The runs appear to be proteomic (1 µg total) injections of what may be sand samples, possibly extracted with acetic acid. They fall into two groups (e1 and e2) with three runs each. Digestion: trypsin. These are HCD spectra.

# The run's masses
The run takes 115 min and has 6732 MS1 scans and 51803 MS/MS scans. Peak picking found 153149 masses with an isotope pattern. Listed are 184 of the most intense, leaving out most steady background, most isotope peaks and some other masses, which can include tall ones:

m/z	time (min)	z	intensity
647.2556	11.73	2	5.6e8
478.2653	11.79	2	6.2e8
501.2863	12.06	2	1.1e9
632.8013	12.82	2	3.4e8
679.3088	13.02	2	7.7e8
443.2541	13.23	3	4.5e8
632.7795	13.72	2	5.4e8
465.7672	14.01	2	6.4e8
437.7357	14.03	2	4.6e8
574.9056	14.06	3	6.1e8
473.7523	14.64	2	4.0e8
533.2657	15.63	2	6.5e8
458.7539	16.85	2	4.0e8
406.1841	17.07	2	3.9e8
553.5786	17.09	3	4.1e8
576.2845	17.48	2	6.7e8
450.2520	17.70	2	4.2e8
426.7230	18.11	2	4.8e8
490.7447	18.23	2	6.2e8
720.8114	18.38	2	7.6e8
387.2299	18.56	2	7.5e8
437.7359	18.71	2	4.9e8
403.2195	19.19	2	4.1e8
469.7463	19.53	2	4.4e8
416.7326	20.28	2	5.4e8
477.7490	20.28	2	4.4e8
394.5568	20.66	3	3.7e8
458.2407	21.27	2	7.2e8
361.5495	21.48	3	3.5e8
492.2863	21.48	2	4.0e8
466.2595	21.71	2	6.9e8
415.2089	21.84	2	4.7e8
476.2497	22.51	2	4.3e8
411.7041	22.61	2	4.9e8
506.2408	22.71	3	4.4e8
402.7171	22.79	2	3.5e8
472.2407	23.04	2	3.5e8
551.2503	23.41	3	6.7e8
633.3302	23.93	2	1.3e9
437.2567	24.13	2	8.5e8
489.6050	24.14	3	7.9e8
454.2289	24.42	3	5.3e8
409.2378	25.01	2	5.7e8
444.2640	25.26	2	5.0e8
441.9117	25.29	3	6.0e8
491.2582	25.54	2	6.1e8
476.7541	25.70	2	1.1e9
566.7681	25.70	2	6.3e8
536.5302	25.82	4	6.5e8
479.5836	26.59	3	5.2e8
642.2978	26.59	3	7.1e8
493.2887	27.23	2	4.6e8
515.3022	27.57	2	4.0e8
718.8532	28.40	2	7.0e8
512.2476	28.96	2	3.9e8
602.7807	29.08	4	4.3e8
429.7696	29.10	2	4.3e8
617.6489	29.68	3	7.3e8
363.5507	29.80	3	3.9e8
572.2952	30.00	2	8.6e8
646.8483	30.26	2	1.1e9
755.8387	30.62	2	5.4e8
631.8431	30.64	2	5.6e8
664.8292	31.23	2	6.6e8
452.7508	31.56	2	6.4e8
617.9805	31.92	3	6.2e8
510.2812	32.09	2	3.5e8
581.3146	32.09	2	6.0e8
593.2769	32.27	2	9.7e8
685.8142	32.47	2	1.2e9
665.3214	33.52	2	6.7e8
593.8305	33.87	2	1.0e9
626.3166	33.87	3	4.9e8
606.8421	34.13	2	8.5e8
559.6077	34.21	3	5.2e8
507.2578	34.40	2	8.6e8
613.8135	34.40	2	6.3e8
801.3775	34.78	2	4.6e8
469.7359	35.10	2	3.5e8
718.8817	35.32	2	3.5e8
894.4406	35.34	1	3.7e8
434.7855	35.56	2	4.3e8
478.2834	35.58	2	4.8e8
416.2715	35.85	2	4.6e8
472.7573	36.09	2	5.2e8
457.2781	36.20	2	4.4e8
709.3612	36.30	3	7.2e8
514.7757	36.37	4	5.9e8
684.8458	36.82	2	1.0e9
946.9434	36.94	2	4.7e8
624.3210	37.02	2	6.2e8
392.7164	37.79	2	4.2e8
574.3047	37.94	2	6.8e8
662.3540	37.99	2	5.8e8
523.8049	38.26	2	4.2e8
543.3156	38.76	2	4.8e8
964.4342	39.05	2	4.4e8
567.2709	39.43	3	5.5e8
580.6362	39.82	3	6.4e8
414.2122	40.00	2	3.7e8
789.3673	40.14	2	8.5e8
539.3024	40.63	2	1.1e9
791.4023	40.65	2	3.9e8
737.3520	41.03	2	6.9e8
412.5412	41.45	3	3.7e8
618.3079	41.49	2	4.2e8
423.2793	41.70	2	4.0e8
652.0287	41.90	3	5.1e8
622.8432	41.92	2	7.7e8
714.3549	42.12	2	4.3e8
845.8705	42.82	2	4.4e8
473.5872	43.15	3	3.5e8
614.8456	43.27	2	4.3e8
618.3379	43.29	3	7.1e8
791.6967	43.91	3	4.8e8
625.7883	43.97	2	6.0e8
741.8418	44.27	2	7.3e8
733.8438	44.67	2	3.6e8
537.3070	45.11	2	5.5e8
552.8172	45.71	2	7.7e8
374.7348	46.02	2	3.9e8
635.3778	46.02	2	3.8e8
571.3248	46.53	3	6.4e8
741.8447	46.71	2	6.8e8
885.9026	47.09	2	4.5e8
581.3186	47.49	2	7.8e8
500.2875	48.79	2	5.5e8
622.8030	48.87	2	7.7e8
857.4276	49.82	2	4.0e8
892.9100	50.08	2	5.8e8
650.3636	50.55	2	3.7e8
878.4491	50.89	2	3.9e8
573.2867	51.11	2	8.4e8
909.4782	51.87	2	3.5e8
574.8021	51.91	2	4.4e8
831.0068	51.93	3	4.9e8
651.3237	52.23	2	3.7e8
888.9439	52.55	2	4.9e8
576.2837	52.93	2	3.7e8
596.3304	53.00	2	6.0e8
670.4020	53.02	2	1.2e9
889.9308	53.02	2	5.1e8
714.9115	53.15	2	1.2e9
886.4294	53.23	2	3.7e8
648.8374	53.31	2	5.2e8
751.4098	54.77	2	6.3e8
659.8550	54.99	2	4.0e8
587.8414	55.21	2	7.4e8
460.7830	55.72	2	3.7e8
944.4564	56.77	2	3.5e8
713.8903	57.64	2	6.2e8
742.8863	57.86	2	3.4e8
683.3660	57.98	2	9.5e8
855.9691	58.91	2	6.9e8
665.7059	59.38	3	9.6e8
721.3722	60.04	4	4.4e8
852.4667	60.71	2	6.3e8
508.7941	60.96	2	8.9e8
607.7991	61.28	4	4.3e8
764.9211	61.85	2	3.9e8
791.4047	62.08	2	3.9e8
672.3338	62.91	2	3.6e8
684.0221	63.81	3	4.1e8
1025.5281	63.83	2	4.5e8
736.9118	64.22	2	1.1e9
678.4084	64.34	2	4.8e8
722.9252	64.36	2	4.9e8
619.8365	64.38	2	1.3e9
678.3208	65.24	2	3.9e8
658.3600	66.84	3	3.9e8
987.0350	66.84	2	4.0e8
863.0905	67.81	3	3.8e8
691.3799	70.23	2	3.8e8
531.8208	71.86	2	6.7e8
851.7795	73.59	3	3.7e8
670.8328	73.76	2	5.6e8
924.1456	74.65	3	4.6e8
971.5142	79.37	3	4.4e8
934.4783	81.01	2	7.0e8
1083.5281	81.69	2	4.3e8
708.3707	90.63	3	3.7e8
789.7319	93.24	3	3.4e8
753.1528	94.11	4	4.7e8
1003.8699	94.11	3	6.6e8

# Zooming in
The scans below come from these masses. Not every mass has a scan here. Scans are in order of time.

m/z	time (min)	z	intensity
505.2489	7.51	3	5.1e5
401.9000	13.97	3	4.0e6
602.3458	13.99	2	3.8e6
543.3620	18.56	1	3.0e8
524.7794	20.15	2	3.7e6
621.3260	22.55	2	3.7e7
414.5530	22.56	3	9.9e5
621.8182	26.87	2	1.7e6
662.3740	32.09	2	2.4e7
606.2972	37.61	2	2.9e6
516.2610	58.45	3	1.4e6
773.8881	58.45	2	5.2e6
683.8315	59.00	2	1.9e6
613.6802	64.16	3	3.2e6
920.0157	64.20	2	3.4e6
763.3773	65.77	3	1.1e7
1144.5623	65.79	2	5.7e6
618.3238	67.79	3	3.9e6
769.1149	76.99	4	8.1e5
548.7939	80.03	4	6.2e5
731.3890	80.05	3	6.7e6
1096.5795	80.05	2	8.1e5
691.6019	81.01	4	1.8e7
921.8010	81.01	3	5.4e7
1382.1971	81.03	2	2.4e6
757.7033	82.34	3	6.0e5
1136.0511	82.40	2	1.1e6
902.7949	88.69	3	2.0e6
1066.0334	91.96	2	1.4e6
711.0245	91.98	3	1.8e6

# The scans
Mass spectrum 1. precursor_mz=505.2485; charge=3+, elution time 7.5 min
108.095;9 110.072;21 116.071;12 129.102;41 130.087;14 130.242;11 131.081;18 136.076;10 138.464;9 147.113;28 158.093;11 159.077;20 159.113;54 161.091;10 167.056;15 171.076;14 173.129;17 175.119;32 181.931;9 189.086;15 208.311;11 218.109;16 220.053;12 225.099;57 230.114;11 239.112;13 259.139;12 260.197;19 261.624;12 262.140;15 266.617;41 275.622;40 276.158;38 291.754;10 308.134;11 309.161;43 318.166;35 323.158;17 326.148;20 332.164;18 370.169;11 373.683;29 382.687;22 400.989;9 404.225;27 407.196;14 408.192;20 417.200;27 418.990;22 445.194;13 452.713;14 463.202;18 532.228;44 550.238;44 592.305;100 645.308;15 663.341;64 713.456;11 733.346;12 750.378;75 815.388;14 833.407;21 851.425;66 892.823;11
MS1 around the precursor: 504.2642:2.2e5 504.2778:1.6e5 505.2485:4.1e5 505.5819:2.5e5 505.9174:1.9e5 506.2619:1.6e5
Fragment annotation: 175.119 -> y_1 | 404.225 -> y_3 | 592.305 -> y_5 | 663.341 -> y_6 | 750.378 -> y_7 | 851.425 -> y_8 | 225.099 -> b_2 | 326.148 -> b_3 | 463.202 -> b_4 | 550.238 -> b_5 | 275.622 -> b_5++ | 332.164 -> b_6++ | 382.687 -> b_7++ | 158.093 -> y_1-NH3 | 259.139 -> y_2-NH3 | 733.346 -> y_7-NH3 | 833.407 -> y_8-H2O | 308.134 -> b_3-H2O | 445.194 -> b_4-H2O | 532.228 -> b_5-H2O | 266.617 -> b_5-H2O++ | 645.308 -> b_6-H2O | 323.158 -> b_6-H2O++ | 373.683 -> b_7-H2O++ | 417.200 -> b_8-H2O++ | 452.713 -> b_9-H2O++ | 131.081 -> int(SA-CO) | 159.077 -> int(SA) | 161.091 -> int(TS-CO) | 171.076 -> int(TS-H2O) | 189.086 -> int(TS) | 230.114 -> int(TQ) | 239.112 -> int(HT) | 110.072 -> H immonium
Top candidate: SHTHSITSASTQTR (strong)

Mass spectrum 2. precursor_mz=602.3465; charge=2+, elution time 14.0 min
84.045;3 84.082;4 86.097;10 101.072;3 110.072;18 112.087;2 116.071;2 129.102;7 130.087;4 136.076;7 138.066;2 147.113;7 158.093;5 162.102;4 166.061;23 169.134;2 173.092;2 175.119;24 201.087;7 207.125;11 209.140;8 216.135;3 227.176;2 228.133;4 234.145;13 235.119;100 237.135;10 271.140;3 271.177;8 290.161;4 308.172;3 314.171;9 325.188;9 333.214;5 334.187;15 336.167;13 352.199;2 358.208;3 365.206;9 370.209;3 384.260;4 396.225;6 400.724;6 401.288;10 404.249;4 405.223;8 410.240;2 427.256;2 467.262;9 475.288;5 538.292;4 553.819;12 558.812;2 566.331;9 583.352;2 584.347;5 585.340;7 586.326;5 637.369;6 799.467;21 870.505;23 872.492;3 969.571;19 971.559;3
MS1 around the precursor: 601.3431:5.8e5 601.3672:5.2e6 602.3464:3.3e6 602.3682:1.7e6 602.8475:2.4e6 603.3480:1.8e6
Fragment annotation: 147.113 -> y_1 | 234.145 -> y_2 | 333.214 -> y_3 | 404.249 -> y_4 | 475.288 -> y_5 | 799.467 -> y_8 | 870.505 -> y_9 | 969.571 -> y_10 | 553.819 -> y_11++ | 235.119 -> b_2 | 334.187 -> b_3 | 405.223 -> b_4 | 365.206 -> b_7++ | 400.724 -> b_8++ | 129.102 -> y_1-H2O | 130.087 -> y_1-NH3 | 216.135 -> y_2-H2O | 585.340 -> y_6-H2O | 586.326 -> y_6-NH3 | 207.125 -> a_2 | 209.140 -> int(HV-CO) | 228.133 -> int(VQ) | 237.135 -> int(HV) | 271.140 -> int(QAA) | 308.172 -> int(HVA) | 325.188 -> int(PVQ) | 370.209 -> int(VQAA) | 396.225 -> int(APVQ) | 467.262 -> int(PVQAA) | 566.331 -> int(PVQAAV) | 84.045 -> Q-NH3 immonium | 84.082 -> K-NH3 immonium | 101.072 -> Q immonium | 110.072 -> H immonium
Top candidate: PHVAPVQAAVSK (very strong)

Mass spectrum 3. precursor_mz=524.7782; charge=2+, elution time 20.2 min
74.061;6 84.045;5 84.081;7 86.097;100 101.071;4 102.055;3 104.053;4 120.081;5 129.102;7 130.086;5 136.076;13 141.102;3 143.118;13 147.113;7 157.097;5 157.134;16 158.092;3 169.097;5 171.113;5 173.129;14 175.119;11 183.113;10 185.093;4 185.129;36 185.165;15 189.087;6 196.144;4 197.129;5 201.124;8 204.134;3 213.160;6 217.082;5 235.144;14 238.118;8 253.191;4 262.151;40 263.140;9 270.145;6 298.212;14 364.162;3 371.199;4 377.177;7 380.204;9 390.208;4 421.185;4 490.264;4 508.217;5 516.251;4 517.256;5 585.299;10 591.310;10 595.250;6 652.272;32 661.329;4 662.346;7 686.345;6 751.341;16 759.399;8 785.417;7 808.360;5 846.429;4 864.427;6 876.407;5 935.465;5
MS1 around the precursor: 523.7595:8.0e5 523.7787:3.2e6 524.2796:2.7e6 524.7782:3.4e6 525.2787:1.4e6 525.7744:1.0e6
Fragment annotation: 147.113 -> y_1 | 204.134 -> y_2 | 364.162 -> y_3 | 421.185 -> y_4 | 508.217 -> y_5 | 595.250 -> y_6 | 652.272 -> y_7 | 751.341 -> y_8 | 864.427 -> y_9 | 935.465 -> y_10 | 185.129 -> b_2 | 298.212 -> b_3 | 129.102 -> y_1-H2O | 130.086 -> y_1-NH3 | 157.134 -> a_2 | 157.097 -> int(VG) | 185.165 -> int(LV-CO) | 213.160 -> int(LV) | 84.081 -> K-NH3 immonium | 86.097 -> L/I immonium
Top candidate: IALVGSSGC[Carbamidomethyl]GK (very strong)

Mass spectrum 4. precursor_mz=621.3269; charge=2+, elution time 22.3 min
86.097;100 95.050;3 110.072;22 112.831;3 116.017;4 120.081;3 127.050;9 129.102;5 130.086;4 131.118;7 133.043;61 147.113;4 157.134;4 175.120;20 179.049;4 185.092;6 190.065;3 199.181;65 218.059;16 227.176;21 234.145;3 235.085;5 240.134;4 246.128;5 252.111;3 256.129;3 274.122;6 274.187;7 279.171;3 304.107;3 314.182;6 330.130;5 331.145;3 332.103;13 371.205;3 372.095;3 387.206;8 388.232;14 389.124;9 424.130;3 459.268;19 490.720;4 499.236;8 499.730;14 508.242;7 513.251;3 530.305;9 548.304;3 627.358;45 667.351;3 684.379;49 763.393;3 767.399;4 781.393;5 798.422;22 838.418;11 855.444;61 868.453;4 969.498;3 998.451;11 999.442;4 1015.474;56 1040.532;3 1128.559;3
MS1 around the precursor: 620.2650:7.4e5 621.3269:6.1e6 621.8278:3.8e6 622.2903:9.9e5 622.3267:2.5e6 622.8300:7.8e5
Fragment annotation: 175.120 -> y_1 | 274.187 -> y_2 | 388.232 -> y_3 | 459.268 -> y_4 | 530.305 -> y_5 | 627.358 -> y_6 | 314.182 -> y_6++ | 684.379 -> y_7 | 798.422 -> y_8 | 855.444 -> y_9 | 1015.474 -> y_10 | 508.242 -> y_10++ | 1128.559 -> y_11 | 227.176 -> b_2 | 387.206 -> b_3 | 371.205 -> y_3-NH3 | 667.351 -> y_7-NH3 | 781.393 -> y_8-NH3 | 838.418 -> y_9-NH3 | 998.451 -> y_10-NH3 | 499.730 -> y_10-NH3++ | 199.181 -> a_2 | 190.065 -> int(C[Carbamidomethyl]G-CO) | 218.059 -> int(C[Carbamidomethyl]G) | 240.134 -> int(PAA) | 246.128 -> int(LC[Carbamidomethyl]-CO) | 274.122 -> int(LC[Carbamidomethyl]) | 331.145 -> int(LC[Carbamidomethyl]G) | 332.103 -> int(C[Carbamidomethyl]GN) | 389.124 -> int(C[Carbamidomethyl]GNG) | 86.097 -> L/I immonium | 133.043 -> C(cam) immonium
Top candidate: LLC[Carbamidomethyl]GNGPAANVR (very strong)

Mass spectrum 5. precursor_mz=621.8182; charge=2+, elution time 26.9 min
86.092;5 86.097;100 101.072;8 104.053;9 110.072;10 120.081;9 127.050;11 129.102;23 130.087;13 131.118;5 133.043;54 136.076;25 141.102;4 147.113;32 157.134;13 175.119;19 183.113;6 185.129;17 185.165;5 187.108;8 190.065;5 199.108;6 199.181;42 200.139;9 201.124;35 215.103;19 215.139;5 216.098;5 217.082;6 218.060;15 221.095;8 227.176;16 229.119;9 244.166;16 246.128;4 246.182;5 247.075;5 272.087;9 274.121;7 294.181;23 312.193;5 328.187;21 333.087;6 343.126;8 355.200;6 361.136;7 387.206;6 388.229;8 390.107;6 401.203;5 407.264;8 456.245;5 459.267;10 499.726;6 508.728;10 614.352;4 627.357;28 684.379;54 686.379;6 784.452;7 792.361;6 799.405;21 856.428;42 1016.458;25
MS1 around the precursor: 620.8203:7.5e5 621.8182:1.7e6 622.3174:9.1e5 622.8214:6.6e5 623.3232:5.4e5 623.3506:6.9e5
Compared with scan 4, this peptide measures about 0.98 Da heavier. The peaks in common include scan 4's b_2, b_3, y_1, y_3, y_4, y_6 and y_7. Moved by the same mass, divided by the ion's charge: that scan's y_8 to 799.405, y_9 to 856.428, y_10 to 1016.458, y_10++ to 508.728.
Fragment annotation: 175.119 -> y_1 | 388.229 -> y_3 | 459.267 -> y_4 | 627.357 -> y_6 | 684.379 -> y_7 | 799.405 -> y_8 | 856.428 -> y_9 | 1016.458 -> y_10 | 508.728 -> y_10++ | 227.176 -> b_2 | 387.206 -> b_3 | 199.181 -> a_2 | 190.065 -> int(C[Carbamidomethyl]G-CO) | 218.060 -> int(C[Carbamidomethyl]G) | 246.128 -> int(LC[Carbamidomethyl]-CO) | 274.121 -> int(LC[Carbamidomethyl]) | 333.087 -> int(C[Carbamidomethyl]GN[Deamidated]) | 390.107 -> int(C[Carbamidomethyl]GN[Deamidated]G) | 86.097 -> L/I immonium | 133.043 -> C(cam) immonium
Top candidate: LLC[Carbamidomethyl]GN[Deamidated]GPAANVR (very strong)

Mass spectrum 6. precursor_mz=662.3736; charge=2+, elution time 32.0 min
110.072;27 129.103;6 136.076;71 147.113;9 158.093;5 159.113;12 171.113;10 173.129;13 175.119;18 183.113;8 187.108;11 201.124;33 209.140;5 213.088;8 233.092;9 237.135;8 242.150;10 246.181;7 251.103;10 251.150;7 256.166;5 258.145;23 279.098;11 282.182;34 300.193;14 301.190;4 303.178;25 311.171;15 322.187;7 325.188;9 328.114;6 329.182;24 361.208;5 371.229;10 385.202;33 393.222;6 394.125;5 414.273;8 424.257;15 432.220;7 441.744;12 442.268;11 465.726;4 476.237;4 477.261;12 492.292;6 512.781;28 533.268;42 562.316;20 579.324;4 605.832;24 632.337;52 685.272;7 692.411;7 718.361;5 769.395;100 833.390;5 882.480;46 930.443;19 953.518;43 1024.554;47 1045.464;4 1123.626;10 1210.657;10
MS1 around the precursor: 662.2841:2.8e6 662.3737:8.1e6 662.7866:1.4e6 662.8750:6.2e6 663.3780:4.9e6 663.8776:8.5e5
Fragment annotation: 175.119 -> y_1 | 303.178 -> y_3 | 432.220 -> y_4 | 533.268 -> y_5 | 632.337 -> y_6 | 769.395 -> y_7 | 385.202 -> y_7++ | 882.480 -> y_8 | 441.744 -> y_8++ | 953.518 -> y_9 | 477.261 -> y_9++ | 1024.554 -> y_10 | 512.781 -> y_10++ | 1123.626 -> y_11 | 562.316 -> y_11++ | 1210.657 -> y_12 | 605.832 -> y_12++ | 201.124 -> b_2 | 300.193 -> b_3 | 371.229 -> b_4 | 442.268 -> b_5 | 692.411 -> b_7 | 158.093 -> y_1-NH3 | 183.113 -> b_2-H2O | 282.182 -> b_3-H2O | 424.257 -> b_5-H2O | 173.129 -> a_2 | 414.273 -> a_5 | 159.113 -> int(SV-CO) | 171.113 -> int(VA) | 187.108 -> int(SV) | 209.140 -> int(HV-CO) | 237.135 -> int(HV) | 242.150 -> int(VAA) | 251.150 -> int(LH) | 256.166 -> int(AAL) | 258.145 -> int(SVA) | 322.187 -> int(ALH) | 329.182 -> int(SVAA) | 393.222 -> int(AALH) | 110.072 -> H immonium
Top candidate: ISVAALHVTEGAR (very strong)
Probable co-eluting peptide: YDDPDLEDDVK/2 at m/z 662.28, with 147.113 -> y_1 | 246.181 -> y_2 | 279.098 -> b_2 | 361.208 -> y_3 | 394.125 -> b_3 | 476.237 -> y_4 | 718.361 -> y_6 | 833.390 -> y_7 | 930.443 -> y_8 | 1045.464 -> y_9

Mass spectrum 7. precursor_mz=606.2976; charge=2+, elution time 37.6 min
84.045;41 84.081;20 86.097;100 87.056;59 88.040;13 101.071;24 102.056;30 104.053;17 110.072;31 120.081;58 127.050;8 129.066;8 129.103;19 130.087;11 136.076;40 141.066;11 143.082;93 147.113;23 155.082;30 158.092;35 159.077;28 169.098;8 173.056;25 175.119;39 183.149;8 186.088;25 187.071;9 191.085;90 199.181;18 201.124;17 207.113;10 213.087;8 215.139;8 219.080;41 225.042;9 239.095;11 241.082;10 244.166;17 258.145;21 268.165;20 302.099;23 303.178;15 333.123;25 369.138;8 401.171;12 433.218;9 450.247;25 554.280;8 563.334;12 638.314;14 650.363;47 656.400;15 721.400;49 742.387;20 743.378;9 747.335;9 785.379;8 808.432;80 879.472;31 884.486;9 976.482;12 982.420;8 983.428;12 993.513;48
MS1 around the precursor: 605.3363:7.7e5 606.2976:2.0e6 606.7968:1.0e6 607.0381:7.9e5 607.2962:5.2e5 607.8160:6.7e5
Fragment annotation: 175.119 -> y_1 | 303.178 -> y_3 | 450.247 -> y_4 | 563.334 -> y_5 | 650.363 -> y_6 | 721.400 -> y_7 | 808.432 -> y_8 | 879.472 -> y_9 | 993.513 -> y_10 | 219.080 -> b_2 | 333.123 -> b_3 | 158.092 -> y_1-NH3 | 433.218 -> y_4-NH3 | 976.482 -> y_10-NH3 | 191.085 -> a_2 | 101.071 -> int(GA-CO) | 129.066 -> int(GA) | 141.066 -> int(AS-H2O) | 159.077 -> int(AS) | 186.088 -> int(NA) | 201.124 -> int(SL) | 86.097 -> L/I immonium | 87.056 -> N immonium | 104.053 -> M immonium | 120.081 -> F immonium
Top candidate: SMNASASLFGAR (very strong)

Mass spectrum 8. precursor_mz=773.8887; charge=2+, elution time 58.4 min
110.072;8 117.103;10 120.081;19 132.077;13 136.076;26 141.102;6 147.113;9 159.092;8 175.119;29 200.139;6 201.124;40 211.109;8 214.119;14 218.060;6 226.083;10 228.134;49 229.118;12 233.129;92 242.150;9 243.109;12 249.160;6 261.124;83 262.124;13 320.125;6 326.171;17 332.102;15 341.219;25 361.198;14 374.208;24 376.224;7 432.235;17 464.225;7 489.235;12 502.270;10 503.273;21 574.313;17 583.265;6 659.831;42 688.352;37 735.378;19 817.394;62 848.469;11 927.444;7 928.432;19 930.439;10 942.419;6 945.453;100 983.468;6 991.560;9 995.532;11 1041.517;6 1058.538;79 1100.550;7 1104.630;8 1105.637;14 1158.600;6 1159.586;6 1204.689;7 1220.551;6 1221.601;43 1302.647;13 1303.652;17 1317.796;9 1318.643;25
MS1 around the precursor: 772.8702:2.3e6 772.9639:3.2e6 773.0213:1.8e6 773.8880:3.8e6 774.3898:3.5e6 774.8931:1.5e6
Fragment annotation: 175.119 -> y_1 | 361.198 -> y_2 | 432.235 -> y_3 | 503.273 -> y_4 | 574.313 -> y_5 | 688.352 -> y_6 | 817.394 -> y_7 | 945.453 -> y_8 | 1058.538 -> y_9 | 1221.601 -> y_10 | 1318.643 -> y_11 | 659.831 -> y_11++ | 229.118 -> b_2 | 326.171 -> b_3 | 489.235 -> b_4 | 927.444 -> y_8-H2O | 928.432 -> y_8-NH3 | 464.225 -> y_8-H2O++ | 1041.517 -> y_9-NH3 | 211.109 -> b_2-H2O | 201.124 -> a_2 | 214.119 -> int(AAA) | 233.129 -> int(PY-CO) | 242.150 -> int(LQ) | 261.124 -> int(PY) | 374.208 -> int(LPY) | 136.076 -> Y immonium | 159.092 -> W immonium
Top candidate: DLPYLQENAAAWR (very strong)

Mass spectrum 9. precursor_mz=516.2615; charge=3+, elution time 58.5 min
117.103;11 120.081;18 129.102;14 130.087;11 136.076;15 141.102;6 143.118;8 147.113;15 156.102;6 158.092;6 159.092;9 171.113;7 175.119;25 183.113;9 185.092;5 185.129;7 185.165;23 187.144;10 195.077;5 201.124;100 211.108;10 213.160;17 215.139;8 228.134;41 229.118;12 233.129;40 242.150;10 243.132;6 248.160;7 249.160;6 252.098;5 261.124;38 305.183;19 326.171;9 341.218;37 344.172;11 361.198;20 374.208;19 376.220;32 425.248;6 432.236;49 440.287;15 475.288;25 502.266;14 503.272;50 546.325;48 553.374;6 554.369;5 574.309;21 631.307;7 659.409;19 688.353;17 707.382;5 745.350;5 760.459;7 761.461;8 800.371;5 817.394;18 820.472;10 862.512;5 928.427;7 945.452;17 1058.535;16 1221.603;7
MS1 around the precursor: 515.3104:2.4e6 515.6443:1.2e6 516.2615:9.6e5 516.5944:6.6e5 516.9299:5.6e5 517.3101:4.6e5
Same neutral mass as scan 8, at another charge and at about the same time. Shared peaks include scan 8's y_3, y_4, y_5, y_6, y_7, y_8, y_9 and y_10.
Fragment annotation: 175.119 -> y_1 | 361.198 -> y_2 | 432.236 -> y_3 | 503.272 -> y_4 | 574.309 -> y_5 | 688.353 -> y_6 | 817.394 -> y_7 | 945.452 -> y_8 | 1058.535 -> y_9 | 1221.603 -> y_10 | 229.118 -> b_2 | 326.171 -> b_3 | 158.092 -> y_1-NH3 | 344.172 -> y_2-NH3 | 800.371 -> y_7-NH3 | 928.427 -> y_8-NH3 | 211.108 -> b_2-H2O | 201.124 -> a_2 | 233.129 -> int(PY-CO) | 242.150 -> int(LQ) | 261.124 -> int(PY) | 374.208 -> int(LPY) | 502.266 -> int(PYLQ) | 631.307 -> int(PYLQE) | 745.350 -> int(PYLQEN) | 136.076 -> Y immonium | 159.092 -> W immonium
Top candidate: DLPYLQENAAAWR (very strong)
Probable co-eluting peptide: VQLVIETTLAVAGTK/3 at m/z 514.98, with 147.113 -> y_1 | 228.134 -> b_2 | 248.160 -> y_2 | 305.183 -> y_3 | 341.218 -> b_3 | 376.220 -> y_4 | 440.287 -> b_4 | 475.288 -> y_5 | 546.325 -> y_6 | 553.374 -> b_5 | 659.409 -> y_7 | 760.459 -> y_8

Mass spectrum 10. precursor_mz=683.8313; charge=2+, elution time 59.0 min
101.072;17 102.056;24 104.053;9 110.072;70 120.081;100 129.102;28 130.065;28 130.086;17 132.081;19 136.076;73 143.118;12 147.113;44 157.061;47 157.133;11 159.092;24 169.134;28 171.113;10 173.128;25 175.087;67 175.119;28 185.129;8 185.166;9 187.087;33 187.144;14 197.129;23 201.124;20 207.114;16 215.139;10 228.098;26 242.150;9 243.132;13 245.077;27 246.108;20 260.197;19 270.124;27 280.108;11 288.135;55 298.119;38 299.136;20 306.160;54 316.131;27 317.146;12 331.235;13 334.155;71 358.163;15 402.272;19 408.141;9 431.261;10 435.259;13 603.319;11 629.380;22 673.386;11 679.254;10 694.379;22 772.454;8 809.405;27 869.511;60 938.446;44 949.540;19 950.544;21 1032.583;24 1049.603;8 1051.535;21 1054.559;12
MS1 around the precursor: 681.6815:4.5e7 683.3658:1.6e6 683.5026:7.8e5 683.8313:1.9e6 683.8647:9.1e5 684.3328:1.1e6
Fragment annotation: 147.113 -> y_1 | 260.197 -> y_2 | 331.235 -> y_3 | 402.272 -> y_4 | 694.379 -> y_6 | 809.405 -> y_7 | 938.446 -> y_8 | 1051.535 -> y_9 | 316.131 -> b_2 | 129.102 -> y_1-H2O | 130.086 -> y_1-NH3 | 298.119 -> b_2-H2O | 102.056 -> a_1 | 288.135 -> a_2 | 358.163 -> int(IED) | 408.141 -> int(EDY) | 136.076 -> Y immonium | 159.092 -> W immonium
Top candidate: EWIEDYEAALK (very strong)
Probable co-eluting peptide: FWYPVIEQGVK/2 at m/z 683.37, with 334.155 -> b_2 | 431.261 -> y_4 | 673.386 -> y_6 | 772.454 -> y_7 | 869.511 -> y_8

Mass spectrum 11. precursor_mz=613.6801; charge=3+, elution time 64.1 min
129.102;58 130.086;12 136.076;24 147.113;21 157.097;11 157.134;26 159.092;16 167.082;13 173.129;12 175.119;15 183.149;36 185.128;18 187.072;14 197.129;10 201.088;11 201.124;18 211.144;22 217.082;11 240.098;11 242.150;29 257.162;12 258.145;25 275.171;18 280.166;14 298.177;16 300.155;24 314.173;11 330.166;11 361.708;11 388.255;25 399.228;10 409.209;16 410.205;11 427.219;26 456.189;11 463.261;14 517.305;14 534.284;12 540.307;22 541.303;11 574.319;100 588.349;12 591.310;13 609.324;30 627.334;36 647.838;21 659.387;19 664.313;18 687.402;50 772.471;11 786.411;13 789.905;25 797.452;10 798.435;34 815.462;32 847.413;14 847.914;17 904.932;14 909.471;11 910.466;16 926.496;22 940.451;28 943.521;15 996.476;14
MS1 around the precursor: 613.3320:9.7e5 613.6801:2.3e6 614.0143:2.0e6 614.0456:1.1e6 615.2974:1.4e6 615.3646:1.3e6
Fragment annotation: 147.113 -> y_1 | 275.171 -> y_2 | 388.255 -> y_3 | 574.319 -> y_5 | 687.402 -> y_6 | 815.462 -> y_7 | 943.521 -> y_8 | 157.097 -> b_2 | 130.086 -> y_1-NH3 | 257.162 -> y_2-H2O | 258.145 -> y_2-NH3 | 797.452 -> y_7-H2O | 798.435 -> y_7-NH3 | 399.228 -> y_7-H2O++ | 926.496 -> y_8-NH3 | 463.261 -> y_8-H2O++ | 129.102 -> a_2 | 280.166 -> int(PLS-H2O) | 298.177 -> int(PLS) | 300.155 -> int(LGE) | 330.166 -> int(LSE) | 427.219 -> int(PLSE) | 627.334 -> int(PLSELS)
Top candidate: GVPLSELSLQQLGELQK (very strong)

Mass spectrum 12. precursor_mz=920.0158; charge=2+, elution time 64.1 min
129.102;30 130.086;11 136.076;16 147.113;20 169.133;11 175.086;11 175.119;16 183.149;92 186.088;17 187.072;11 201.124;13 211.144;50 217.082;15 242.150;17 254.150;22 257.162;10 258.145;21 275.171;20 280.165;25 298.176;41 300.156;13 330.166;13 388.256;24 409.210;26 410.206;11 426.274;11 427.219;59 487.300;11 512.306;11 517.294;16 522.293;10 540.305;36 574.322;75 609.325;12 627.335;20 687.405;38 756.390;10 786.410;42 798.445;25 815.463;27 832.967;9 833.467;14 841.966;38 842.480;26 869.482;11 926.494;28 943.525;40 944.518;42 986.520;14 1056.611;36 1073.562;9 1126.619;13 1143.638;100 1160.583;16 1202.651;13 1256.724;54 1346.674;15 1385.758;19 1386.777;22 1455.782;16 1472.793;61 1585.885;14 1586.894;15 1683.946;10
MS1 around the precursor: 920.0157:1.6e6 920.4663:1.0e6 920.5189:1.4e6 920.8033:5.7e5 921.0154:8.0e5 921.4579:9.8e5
The same neutral mass as scan 11, in a different charge state and at about the same time. Recurring here: that scan's y_1, y_2, y_3, y_5, y_6, y_7 and y_8.
Fragment annotation: 147.113 -> y_1 | 275.171 -> y_2 | 388.256 -> y_3 | 517.294 -> y_4 | 574.322 -> y_5 | 687.405 -> y_6 | 815.463 -> y_7 | 943.525 -> y_8 | 1056.611 -> y_9 | 1143.638 -> y_10 | 1256.724 -> y_11 | 1385.758 -> y_12 | 1472.793 -> y_13 | 1585.885 -> y_14 | 841.966 -> y_15++ | 254.150 -> b_3 | 130.086 -> y_1-NH3 | 257.162 -> y_2-H2O | 258.145 -> y_2-NH3 | 798.445 -> y_7-NH3 | 926.494 -> y_8-NH3 | 1126.619 -> y_10-NH3 | 1455.782 -> y_13-NH3 | 832.967 -> y_15-H2O++ | 833.467 -> y_15-NH3++ | 129.102 -> a_2 | 183.149 -> int(PL-CO) | 187.072 -> int(GE) | 201.124 -> int(LS) | 211.144 -> int(PL) | 217.082 -> int(SE) | 242.150 -> int(LQ) | 280.165 -> int(PLS-H2O) | 298.176 -> int(PLS) | 300.156 -> int(LGE) | 330.166 -> int(LSE) | 427.219 -> int(PLSE) | 540.305 -> int(PLSEL) | 627.335 -> int(PLSELS) | 1586.894 -> y_14 iso1
Top candidate: GVPLSELSLQQLGELQK (very strong)

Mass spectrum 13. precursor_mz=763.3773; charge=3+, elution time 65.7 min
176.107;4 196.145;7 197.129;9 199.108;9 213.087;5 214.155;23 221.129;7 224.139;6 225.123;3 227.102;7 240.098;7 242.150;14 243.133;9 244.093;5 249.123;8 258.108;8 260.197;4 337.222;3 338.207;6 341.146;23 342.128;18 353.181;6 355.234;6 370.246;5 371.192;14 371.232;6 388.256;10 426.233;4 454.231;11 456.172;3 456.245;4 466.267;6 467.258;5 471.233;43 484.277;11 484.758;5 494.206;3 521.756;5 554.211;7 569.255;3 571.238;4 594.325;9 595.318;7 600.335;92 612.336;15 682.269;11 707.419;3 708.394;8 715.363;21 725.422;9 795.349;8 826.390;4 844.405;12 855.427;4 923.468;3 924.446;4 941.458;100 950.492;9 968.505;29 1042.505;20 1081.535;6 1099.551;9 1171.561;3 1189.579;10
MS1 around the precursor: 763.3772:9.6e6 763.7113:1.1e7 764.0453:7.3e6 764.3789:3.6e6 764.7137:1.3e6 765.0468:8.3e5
Fragment annotation: 260.197 -> y_2 | 388.256 -> y_3 | 600.335 -> y_5 | 715.363 -> y_6 | 844.405 -> y_7 | 941.458 -> y_8 | 471.233 -> y_8++ | 1042.505 -> y_9 | 521.756 -> y_9++ | 1189.579 -> y_10 | 242.150 -> b_2 | 355.234 -> b_3 | 484.277 -> b_4 | 612.336 -> b_5 | 725.422 -> b_6 | 968.505 -> b_9 | 1099.551 -> b_10 | 370.246 -> y_3-H2O | 371.232 -> y_3-NH3 | 826.390 -> y_7-H2O | 1171.561 -> y_10-H2O | 224.139 -> b_2-H2O | 225.123 -> b_2-NH3 | 337.222 -> b_3-H2O | 338.207 -> b_3-NH3 | 466.267 -> b_4-H2O | 594.325 -> b_5-H2O | 708.394 -> b_6-NH3 | 950.492 -> b_9-H2O | 1081.535 -> b_10-H2O | 214.155 -> a_2 | 199.108 -> int(TP) | 213.087 -> int(DP) | 221.129 -> int(FT-CO) | 227.102 -> int(PE) | 240.098 -> int(EQ-H2O) | 243.133 -> int(IE) | 244.093 -> int(DQ) | 249.123 -> int(FT) | 258.108 -> int(EQ) | 341.146 -> int(PDQ) | 342.128 -> int(PED) | 353.181 -> int(IEQ-H2O) | 371.192 -> int(IEQ) | 454.231 -> int(PDQL) | 456.172 -> int(DPDQ) | 554.211 -> int(PEDPD) | 682.269 -> int(PEDPDQ)
Top candidate: QIIEQIEGGMFTPEDPDQLK (very strong)

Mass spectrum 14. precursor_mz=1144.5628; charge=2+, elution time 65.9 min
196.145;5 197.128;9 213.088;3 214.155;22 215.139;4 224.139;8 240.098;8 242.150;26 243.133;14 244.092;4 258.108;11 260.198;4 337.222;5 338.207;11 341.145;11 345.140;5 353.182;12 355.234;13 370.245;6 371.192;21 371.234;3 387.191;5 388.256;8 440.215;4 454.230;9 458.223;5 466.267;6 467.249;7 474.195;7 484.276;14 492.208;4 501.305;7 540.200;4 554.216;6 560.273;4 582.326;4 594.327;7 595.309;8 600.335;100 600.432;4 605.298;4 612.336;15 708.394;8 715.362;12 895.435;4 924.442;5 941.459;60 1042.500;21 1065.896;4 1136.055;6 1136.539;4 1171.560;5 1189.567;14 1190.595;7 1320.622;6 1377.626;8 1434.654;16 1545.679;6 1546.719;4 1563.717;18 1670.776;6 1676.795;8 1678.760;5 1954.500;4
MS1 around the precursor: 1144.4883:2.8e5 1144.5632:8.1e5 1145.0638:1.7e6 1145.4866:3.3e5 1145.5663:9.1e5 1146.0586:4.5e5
The same neutral mass as scan 13, at another charge and at about the same time. Shared peaks include scan 13's b_5, y_2, y_3, y_5, y_6, y_8, y_9 and y_10.
Fragment annotation: 260.198 -> y_2 | 388.256 -> y_3 | 600.335 -> y_5 | 715.362 -> y_6 | 941.459 -> y_8 | 1042.500 -> y_9 | 1189.567 -> y_10 | 1320.622 -> y_11 | 1377.626 -> y_12 | 1434.654 -> y_13 | 1563.717 -> y_14 | 1676.795 -> y_15 | 242.150 -> b_2 | 355.234 -> b_3 | 484.276 -> b_4 | 612.336 -> b_5 | 370.245 -> y_3-H2O | 371.234 -> y_3-NH3 | 582.326 -> y_5-H2O | 924.442 -> y_8-NH3 | 1171.560 -> y_10-H2O | 1545.679 -> y_14-H2O | 224.139 -> b_2-H2O | 337.222 -> b_3-H2O | 338.207 -> b_3-NH3 | 466.267 -> b_4-H2O | 467.249 -> b_4-NH3 | 594.327 -> b_5-H2O | 595.309 -> b_5-NH3 | 708.394 -> b_6-NH3 | 1670.776 -> b_15-H2O | 214.155 -> a_2 | 1136.055 -> precursor-NH3++ | 213.088 -> int(DP) | 215.139 -> int(IE-CO) | 240.098 -> int(EQ-H2O) | 243.133 -> int(IE) | 244.092 -> int(DQ) | 258.108 -> int(EQ) | 341.145 -> int(PDQ) | 353.182 -> int(IEQ-H2O) | 371.192 -> int(IEQ) | 454.230 -> int(PDQL)
Top candidate: QIIEQIEGGMFTPEDPDQLK (very strong)

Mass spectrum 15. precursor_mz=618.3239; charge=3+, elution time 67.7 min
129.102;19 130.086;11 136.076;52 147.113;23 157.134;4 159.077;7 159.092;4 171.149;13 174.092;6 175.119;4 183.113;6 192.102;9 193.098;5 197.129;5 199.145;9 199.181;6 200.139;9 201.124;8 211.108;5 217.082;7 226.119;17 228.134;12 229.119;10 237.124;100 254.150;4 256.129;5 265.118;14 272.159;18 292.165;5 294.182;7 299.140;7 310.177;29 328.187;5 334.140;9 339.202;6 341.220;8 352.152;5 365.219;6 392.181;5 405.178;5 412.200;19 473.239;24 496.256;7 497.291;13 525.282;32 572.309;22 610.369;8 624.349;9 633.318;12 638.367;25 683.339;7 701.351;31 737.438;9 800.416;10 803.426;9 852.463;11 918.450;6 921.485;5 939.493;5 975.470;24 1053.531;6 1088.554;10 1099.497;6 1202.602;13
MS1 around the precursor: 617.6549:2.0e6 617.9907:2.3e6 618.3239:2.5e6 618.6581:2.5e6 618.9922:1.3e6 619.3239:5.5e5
Fragment annotation: 147.113 -> y_1 | 294.182 -> y_2 | 365.219 -> y_3 | 183.113 -> y_3++ | 496.256 -> y_4 | 633.318 -> y_5 | 803.426 -> y_7 | 918.450 -> y_8 | 975.470 -> y_9 | 1088.554 -> y_10 | 1202.602 -> y_11 | 265.118 -> b_2 | 352.152 -> b_3 | 129.102 -> y_1-H2O | 130.086 -> y_1-NH3 | 334.140 -> b_3-H2O | 405.178 -> b_4-H2O | 237.124 -> a_2 | 254.150 -> int(SAL-H2O) | 272.159 -> int(SAL) | 341.220 -> int(LLN) | 136.076 -> Y immonium
Top candidate: TYSALLNLGDGIHMAFK picked at isotope +2 (very strong)
Probable co-eluting peptide: IPQWIVDSNVEVYYK/3 at m/z 618.32, with 310.177 -> y_2 | 339.202 -> b_3 | 473.239 -> y_3 | 525.282 -> b_4 | 572.309 -> y_4 | 638.367 -> b_5 | 701.351 -> y_5 | 737.438 -> b_6 | 800.416 -> y_6 | 852.463 -> b_7 | 939.493 -> b_8 | 1053.531 -> b_9

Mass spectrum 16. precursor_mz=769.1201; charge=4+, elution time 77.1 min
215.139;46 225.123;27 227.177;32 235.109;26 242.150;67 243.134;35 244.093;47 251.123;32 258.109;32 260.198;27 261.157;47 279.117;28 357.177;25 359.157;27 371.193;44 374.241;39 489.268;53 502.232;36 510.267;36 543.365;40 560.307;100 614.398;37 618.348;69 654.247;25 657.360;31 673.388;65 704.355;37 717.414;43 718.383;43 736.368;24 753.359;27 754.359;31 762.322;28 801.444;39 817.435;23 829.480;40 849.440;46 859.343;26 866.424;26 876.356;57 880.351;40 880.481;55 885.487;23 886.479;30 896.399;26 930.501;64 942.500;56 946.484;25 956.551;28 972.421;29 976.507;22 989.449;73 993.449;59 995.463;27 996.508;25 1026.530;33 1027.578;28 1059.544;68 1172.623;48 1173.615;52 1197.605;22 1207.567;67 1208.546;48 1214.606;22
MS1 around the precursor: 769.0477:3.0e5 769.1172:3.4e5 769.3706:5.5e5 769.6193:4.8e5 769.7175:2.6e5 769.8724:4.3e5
Fragment annotation: 261.157 -> y_2 | 374.241 -> y_3 | 489.268 -> y_4 | 560.307 -> y_5 | 673.388 -> y_6 | 801.444 -> y_7 | 930.501 -> y_8 | 1059.544 -> y_9 | 1172.623 -> y_10 | 242.150 -> b_2 | 371.193 -> b_3 | 502.232 -> b_4 | 762.322 -> b_6 | 876.356 -> b_7 | 989.449 -> b_8 | 225.123 -> b_2-NH3 | 859.343 -> b_7-NH3 | 972.421 -> b_8-NH3 | 357.177 -> int(ENL)
Top candidate: LQEMMENLIQANENNELEEQIADLNK (very strong)

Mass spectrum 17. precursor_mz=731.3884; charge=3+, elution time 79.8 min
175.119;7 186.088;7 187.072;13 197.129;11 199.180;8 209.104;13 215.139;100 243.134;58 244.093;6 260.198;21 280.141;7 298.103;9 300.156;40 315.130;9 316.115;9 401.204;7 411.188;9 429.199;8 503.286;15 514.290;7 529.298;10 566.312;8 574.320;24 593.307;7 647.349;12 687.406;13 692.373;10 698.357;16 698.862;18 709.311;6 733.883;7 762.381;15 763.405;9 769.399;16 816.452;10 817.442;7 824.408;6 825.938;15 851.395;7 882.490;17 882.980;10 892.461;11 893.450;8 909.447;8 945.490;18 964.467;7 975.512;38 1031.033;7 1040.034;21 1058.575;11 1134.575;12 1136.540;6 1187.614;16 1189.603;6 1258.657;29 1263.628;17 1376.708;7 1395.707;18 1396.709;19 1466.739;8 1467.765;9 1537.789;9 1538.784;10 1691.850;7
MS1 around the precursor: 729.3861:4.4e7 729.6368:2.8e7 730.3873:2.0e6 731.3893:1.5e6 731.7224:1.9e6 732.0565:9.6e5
Fragment annotation: 260.198 -> y_2 | 503.286 -> y_4 | 574.320 -> y_5 | 687.406 -> y_6 | 816.452 -> y_7 | 945.490 -> y_8 | 1058.575 -> y_9 | 1187.614 -> y_10 | 1258.657 -> y_11 | 1395.707 -> y_12 | 698.357 -> y_12++ | 1466.739 -> y_13 | 733.883 -> y_13++ | 1537.789 -> y_14 | 769.399 -> y_14++ | 825.938 -> y_15++ | 882.490 -> y_16++ | 975.512 -> y_18++ | 1040.034 -> y_19++ | 243.134 -> b_2 | 300.156 -> b_3 | 429.199 -> b_4 | 1134.575 -> b_11 | 1376.708 -> b_13 | 1031.033 -> y_19-H2O++ | 411.188 -> b_4-H2O | 893.450 -> b_17-H2O++ | 215.139 -> a_2 | 401.204 -> a_4 | 186.088 -> int(AN) | 187.072 -> int(EG) | 209.104 -> int(AH) | 244.093 -> int(NE) | 280.141 -> int(AAH) | 298.103 -> int(EGE-H2O) | 315.130 -> int(ANE) | 316.115 -> int(EGE) | 698.862 -> y_12++ iso1 | 1396.709 -> y_12 iso1 | 1538.784 -> y_14 iso1
Top candidate: LEGELLAAHAELEEIANELK (very strong)

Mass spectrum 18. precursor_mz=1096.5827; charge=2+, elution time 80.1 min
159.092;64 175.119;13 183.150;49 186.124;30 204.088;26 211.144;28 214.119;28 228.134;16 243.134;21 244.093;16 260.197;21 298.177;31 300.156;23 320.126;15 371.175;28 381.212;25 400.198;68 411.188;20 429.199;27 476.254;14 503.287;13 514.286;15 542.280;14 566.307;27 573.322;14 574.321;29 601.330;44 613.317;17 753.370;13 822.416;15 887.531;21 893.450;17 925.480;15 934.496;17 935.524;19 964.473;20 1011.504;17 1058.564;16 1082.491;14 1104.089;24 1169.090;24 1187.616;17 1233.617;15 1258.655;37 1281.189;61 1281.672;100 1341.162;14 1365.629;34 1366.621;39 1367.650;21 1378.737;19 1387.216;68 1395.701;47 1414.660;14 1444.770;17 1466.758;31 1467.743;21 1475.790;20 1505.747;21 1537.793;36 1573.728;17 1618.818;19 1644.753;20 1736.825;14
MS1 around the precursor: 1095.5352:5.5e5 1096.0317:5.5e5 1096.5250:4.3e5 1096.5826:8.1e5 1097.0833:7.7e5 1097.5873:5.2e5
The same neutral mass as scan 17, at another charge and at about the same time. Recurring here: that scan's y_4, y_5, y_9, y_10, y_11, y_12, y_13 and y_14.
Fragment annotation: 260.197 -> y_2 | 503.287 -> y_4 | 574.321 -> y_5 | 1058.564 -> y_9 | 1187.616 -> y_10 | 1258.655 -> y_11 | 1395.701 -> y_12 | 1466.758 -> y_13 | 1537.793 -> y_14 | 243.134 -> b_2 | 300.156 -> b_3 | 429.199 -> b_4 | 542.280 -> b_5 | 934.496 -> b_9 | 1505.747 -> b_14 | 753.370 -> b_14++ | 1618.818 -> b_15 | 411.188 -> b_4-H2O | 893.450 -> b_17-H2O++ | 514.286 -> a_5
Top candidate: LEGELLAAHAELEEIANELK (very strong)

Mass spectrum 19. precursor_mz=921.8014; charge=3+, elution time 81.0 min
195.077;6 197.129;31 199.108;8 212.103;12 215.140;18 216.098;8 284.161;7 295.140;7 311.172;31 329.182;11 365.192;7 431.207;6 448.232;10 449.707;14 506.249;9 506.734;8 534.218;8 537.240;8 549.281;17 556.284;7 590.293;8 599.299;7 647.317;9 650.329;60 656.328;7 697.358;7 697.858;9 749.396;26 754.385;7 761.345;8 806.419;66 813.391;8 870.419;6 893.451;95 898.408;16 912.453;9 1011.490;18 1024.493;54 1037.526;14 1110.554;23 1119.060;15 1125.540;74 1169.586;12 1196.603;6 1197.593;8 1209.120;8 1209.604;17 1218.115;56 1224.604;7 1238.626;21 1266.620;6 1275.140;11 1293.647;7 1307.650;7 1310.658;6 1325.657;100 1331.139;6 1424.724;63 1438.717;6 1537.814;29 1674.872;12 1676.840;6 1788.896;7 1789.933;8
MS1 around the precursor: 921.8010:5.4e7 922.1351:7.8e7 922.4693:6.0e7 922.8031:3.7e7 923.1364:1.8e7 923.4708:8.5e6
Fragment annotation: 448.232 -> y_3 | 549.281 -> y_4 | 650.329 -> y_5 | 749.396 -> y_6 | 806.419 -> y_7 | 893.451 -> y_8 | 1024.493 -> y_9 | 1125.540 -> y_10 | 1238.626 -> y_11 | 1325.657 -> y_12 | 1424.724 -> y_13 | 1537.814 -> y_14 | 1674.872 -> y_15 | 1788.896 -> y_16 | 1037.526 -> y_19++ | 1119.060 -> y_20++ | 1169.586 -> y_21++ | 1218.115 -> y_22++ | 1275.140 -> y_23++ | 215.140 -> b_2 | 329.182 -> b_3 | 431.207 -> y_3-NH3 | 1307.650 -> y_12-H2O | 1110.554 -> y_20-NH3++ | 1209.604 -> y_22-NH3++ | 1266.620 -> y_23-NH3++ | 197.129 -> b_2-H2O | 311.172 -> b_3-H2O | 754.385 -> b_14-H2O++ | 199.108 -> int(PT) | 212.103 -> int(NP) | 216.098 -> int(TN) | 365.192 -> int(LNH) | 534.218 -> int(PTYGD)
Top candidate: LTNPTYGDLNHLVSLTMSGVTTC[Carbamidomethyl]LR (very strong)

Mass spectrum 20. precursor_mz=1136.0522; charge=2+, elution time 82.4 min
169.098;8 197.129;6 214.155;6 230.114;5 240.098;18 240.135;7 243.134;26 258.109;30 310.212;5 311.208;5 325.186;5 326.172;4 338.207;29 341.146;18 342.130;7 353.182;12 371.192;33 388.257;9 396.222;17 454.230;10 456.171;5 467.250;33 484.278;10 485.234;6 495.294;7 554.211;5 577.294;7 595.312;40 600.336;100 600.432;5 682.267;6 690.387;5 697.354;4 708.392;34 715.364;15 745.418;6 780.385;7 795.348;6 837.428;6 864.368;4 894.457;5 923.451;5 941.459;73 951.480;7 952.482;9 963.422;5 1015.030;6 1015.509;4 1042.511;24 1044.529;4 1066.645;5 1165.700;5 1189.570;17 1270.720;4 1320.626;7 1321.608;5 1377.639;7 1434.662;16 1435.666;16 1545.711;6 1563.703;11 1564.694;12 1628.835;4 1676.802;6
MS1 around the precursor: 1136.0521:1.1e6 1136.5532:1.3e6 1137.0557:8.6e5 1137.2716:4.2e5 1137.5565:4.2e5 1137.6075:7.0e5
Relative to scan 13, this peptide measures about 17.02 Da lighter. The peaks in common include scan 13's y_3, y_5, y_6, y_8, y_9 and y_10. Shifted by that mass: scan 13's b_3 to 338.207, b_4 to 467.250, b_5 to 595.312, b_6 to 708.392, b_9 to 951.480.
Fragment annotation: 388.257 -> y_3 | 600.336 -> y_5 | 715.364 -> y_6 | 941.459 -> y_8 | 1042.511 -> y_9 | 1189.570 -> y_10 | 1320.626 -> y_11 | 1377.639 -> y_12 | 1434.662 -> y_13 | 1563.703 -> y_14 | 1676.802 -> y_15 | 338.207 -> b_3 | 467.250 -> b_4 | 595.312 -> b_5 | 708.392 -> b_6 | 837.428 -> b_7 | 894.457 -> b_8 | 951.480 -> b_9 | 697.354 -> y_6-H2O | 923.451 -> y_8-H2O | 1545.711 -> y_14-H2O | 577.294 -> b_5-H2O | 690.387 -> b_6-H2O | 197.129 -> a_2 | 310.212 -> a_3 | 230.114 -> int(EQ-CO) | 240.098 -> int(EQ-H2O) | 243.134 -> int(IE) | 258.109 -> int(EQ) | 341.146 -> int(PDQ) | 342.130 -> int(PED) | 353.182 -> int(IEQ-H2O) | 371.192 -> int(IEQ) | 454.230 -> int(PDQL) | 456.171 -> int(DPDQ) | 484.278 -> int(IIEQ) | 554.211 -> int(PEDPD) | 682.267 -> int(PEDPDQ) | 952.482 -> b_9 iso1 | 1435.666 -> y_13 iso1 | 1564.694 -> y_14 iso1
Top candidate: [Gln->pyro-Glu]-QIIEQIEGGMFTPEDPDQLK (very strong)

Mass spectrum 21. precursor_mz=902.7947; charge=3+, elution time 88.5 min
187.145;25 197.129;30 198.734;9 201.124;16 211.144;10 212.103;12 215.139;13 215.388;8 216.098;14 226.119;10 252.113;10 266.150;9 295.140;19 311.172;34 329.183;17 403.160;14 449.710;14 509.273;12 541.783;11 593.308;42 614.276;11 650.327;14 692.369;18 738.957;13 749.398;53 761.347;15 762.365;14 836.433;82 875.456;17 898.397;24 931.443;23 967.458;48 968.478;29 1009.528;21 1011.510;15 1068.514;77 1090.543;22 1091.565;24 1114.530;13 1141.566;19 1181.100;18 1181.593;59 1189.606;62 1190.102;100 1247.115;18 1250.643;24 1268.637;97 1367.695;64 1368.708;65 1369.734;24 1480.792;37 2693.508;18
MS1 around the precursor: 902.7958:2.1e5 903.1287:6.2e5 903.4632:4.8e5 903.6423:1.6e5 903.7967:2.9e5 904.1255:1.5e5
Compared with scan 19, the neutral mass is about 57.02 Da lighter. Recurring here: that scan's b_2 and b_3. Shifted by that mass: scan 19's y_5 to 593.308, y_6 to 692.369, y_7 to 749.398, y_8 to 836.433, y_9 to 967.458.
Fragment annotation: 593.308 -> y_5 | 692.369 -> y_6 | 749.398 -> y_7 | 836.433 -> y_8 | 967.458 -> y_9 | 1068.514 -> y_10 | 1181.593 -> y_11 | 1268.637 -> y_12 | 1367.695 -> y_13 | 1480.792 -> y_14 | 1090.543 -> y_20++ | 1189.606 -> y_22++ | 215.139 -> b_2 | 329.183 -> b_3 | 1250.643 -> y_12-H2O | 1181.100 -> y_22-NH3++ | 197.129 -> b_2-H2O | 311.172 -> b_3-H2O | 509.273 -> b_5-H2O | 187.145 -> a_2 | 201.124 -> int(SL) | 212.103 -> int(NP) | 216.098 -> int(TN) | 1190.102 -> y_22++ iso1 | 1368.708 -> y_13 iso1
Top candidate: LTNPTYGDLNHLVSLTMSGVTTCLR (very strong)

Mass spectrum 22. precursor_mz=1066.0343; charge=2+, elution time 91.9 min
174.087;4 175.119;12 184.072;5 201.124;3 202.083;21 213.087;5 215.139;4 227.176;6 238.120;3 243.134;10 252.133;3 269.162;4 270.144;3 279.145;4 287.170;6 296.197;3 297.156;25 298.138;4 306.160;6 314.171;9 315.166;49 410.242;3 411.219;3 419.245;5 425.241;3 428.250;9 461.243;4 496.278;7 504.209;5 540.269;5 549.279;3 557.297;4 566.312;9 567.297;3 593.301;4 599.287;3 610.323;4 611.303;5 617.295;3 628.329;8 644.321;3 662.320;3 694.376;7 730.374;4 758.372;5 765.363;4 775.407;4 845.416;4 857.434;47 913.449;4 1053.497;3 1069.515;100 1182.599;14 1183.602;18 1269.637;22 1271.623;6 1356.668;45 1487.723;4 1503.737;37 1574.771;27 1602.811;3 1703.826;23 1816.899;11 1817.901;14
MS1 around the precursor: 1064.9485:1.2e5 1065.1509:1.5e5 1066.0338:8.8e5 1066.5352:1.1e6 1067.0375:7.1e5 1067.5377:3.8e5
Fragment annotation: 175.119 -> y_1 | 306.160 -> y_2 | 419.245 -> y_3 | 566.312 -> y_4 | 694.376 -> y_5 | 857.434 -> y_6 | 1069.515 -> y_8 | 1182.599 -> y_9 | 1269.637 -> y_10 | 1356.668 -> y_11 | 1503.737 -> y_12 | 1574.771 -> y_13 | 1703.826 -> y_14 | 1816.899 -> y_15 | 202.083 -> b_2 | 315.166 -> b_3 | 428.250 -> b_4 | 557.297 -> b_5 | 628.329 -> b_6 | 775.407 -> b_7 | 549.279 -> y_4-NH3 | 184.072 -> b_2-H2O | 297.156 -> b_3-H2O | 298.138 -> b_3-NH3 | 410.242 -> b_4-H2O | 411.219 -> b_4-NH3 | 540.269 -> b_5-NH3 | 610.323 -> b_6-H2O | 611.303 -> b_6-NH3 | 758.372 -> b_7-NH3 | 845.416 -> b_8-NH3 | 174.087 -> a_2 | 287.170 -> a_3 | 201.124 -> int(SI) | 213.087 -> int(PD) | 215.139 -> int(LE-CO) | 227.176 -> int(IL) | 243.134 -> int(LE) | 314.171 -> int(LEA) | 461.243 -> int(LEAF) | 504.209 -> int(PDYQ) | 1183.602 -> y_9 iso1 | 1817.901 -> y_15 iso1
Top candidate: NSILEAFSSLPDYQFLMR (very strong)

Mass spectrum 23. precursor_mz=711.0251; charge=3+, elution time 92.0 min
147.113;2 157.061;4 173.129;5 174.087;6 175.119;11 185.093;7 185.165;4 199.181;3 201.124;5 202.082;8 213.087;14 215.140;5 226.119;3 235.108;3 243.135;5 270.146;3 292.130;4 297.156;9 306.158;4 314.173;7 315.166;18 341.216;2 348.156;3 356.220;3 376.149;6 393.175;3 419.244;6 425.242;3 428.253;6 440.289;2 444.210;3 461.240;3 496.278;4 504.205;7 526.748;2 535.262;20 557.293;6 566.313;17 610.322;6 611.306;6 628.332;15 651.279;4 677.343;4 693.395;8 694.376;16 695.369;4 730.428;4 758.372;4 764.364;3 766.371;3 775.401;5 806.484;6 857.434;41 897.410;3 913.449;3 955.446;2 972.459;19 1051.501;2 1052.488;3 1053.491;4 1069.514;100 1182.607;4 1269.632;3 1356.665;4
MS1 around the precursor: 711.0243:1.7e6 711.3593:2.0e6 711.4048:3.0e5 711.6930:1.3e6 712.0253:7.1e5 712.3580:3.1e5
Same neutral mass as scan 22, at another charge and at about the same time. The peaks in common include scan 22's y_3, y_4, y_5, y_6, y_8, y_9, y_10 and y_11.
Fragment annotation: 175.119 -> y_1 | 306.158 -> y_2 | 419.244 -> y_3 | 566.313 -> y_4 | 694.376 -> y_5 | 857.434 -> y_6 | 972.459 -> y_7 | 1069.514 -> y_8 | 535.262 -> y_8++ | 1182.607 -> y_9 | 1269.632 -> y_10 | 1356.665 -> y_11 | 202.082 -> b_2 | 315.166 -> b_3 | 428.253 -> b_4 | 557.293 -> b_5 | 628.332 -> b_6 | 775.401 -> b_7 | 677.343 -> y_5-NH3 | 955.446 -> y_7-NH3 | 1051.501 -> y_8-H2O | 1052.488 -> y_8-NH3 | 526.748 -> y_8-NH3++ | 297.156 -> b_3-H2O | 610.322 -> b_6-H2O | 611.306 -> b_6-NH3 | 758.372 -> b_7-NH3 | 174.087 -> a_2 | 173.129 -> int(SI-CO) | 185.093 -> int(PD-CO) | 201.124 -> int(SI) | 213.087 -> int(PD) | 215.140 -> int(LE-CO) | 235.108 -> int(FS) | 243.135 -> int(LE) | 292.130 -> int(YQ) | 314.173 -> int(LEA) | 348.156 -> int(EAF) | 356.220 -> int(ILE) | 376.149 -> int(PDY) | 393.175 -> int(AFSS) | 461.240 -> int(LEAF) | 651.279 -> int(PDYQF) | 764.364 -> int(PDYQFL) | 1053.491 -> y_8-NH3 iso1
Top candidate: NSILEAFSSLPDYQFLMR (very strong)

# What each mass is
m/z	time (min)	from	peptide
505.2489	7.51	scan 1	SHTHSITSASTQTR
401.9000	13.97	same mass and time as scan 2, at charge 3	PHVAPVQAAVSK
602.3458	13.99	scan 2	PHVAPVQAAVSK
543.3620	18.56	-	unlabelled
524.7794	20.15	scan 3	IALVGSSGC[Carbamidomethyl]GK
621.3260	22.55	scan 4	LLC[Carbamidomethyl]GNGPAANVR
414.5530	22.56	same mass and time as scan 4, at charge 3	LLC[Carbamidomethyl]GNGPAANVR
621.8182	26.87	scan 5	LLC[Carbamidomethyl]GN[Deamidated]GPAANVR
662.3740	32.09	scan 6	ISVAALHVTEGAR
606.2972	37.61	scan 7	SMNASASLFGAR
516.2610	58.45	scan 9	DLPYLQENAAAWR
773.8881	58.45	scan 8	DLPYLQENAAAWR
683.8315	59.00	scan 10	EWIEDYEAALK
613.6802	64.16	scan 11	GVPLSELSLQQLGELQK
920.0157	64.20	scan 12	GVPLSELSLQQLGELQK
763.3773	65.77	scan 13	QIIEQIEGGMFTPEDPDQLK
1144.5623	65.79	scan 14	QIIEQIEGGMFTPEDPDQLK
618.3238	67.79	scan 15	TYSALLNLGDGIHMAFK picked at isotope +2
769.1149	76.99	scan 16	LQEMMENLIQANENNELEEQIADLNK
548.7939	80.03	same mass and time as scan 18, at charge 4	LEGELLAAHAELEEIANELK
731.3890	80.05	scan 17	LEGELLAAHAELEEIANELK
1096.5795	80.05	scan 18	LEGELLAAHAELEEIANELK
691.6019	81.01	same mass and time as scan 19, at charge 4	LTNPTYGDLNHLVSLTMSGVTTC[Carbamidomethyl]LR
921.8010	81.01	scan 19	LTNPTYGDLNHLVSLTMSGVTTC[Carbamidomethyl]LR
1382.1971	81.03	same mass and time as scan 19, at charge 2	LTNPTYGDLNHLVSLTMSGVTTC[Carbamidomethyl]LR
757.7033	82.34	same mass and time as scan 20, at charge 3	[Gln->pyro-Glu]-QIIEQIEGGMFTPEDPDQLK
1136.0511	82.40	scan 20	[Gln->pyro-Glu]-QIIEQIEGGMFTPEDPDQLK
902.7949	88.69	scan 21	LTNPTYGDLNHLVSLTMSGVTTCLR
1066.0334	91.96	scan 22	NSILEAFSSLPDYQFLMR
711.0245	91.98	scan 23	NSILEAFSSLPDYQFLMR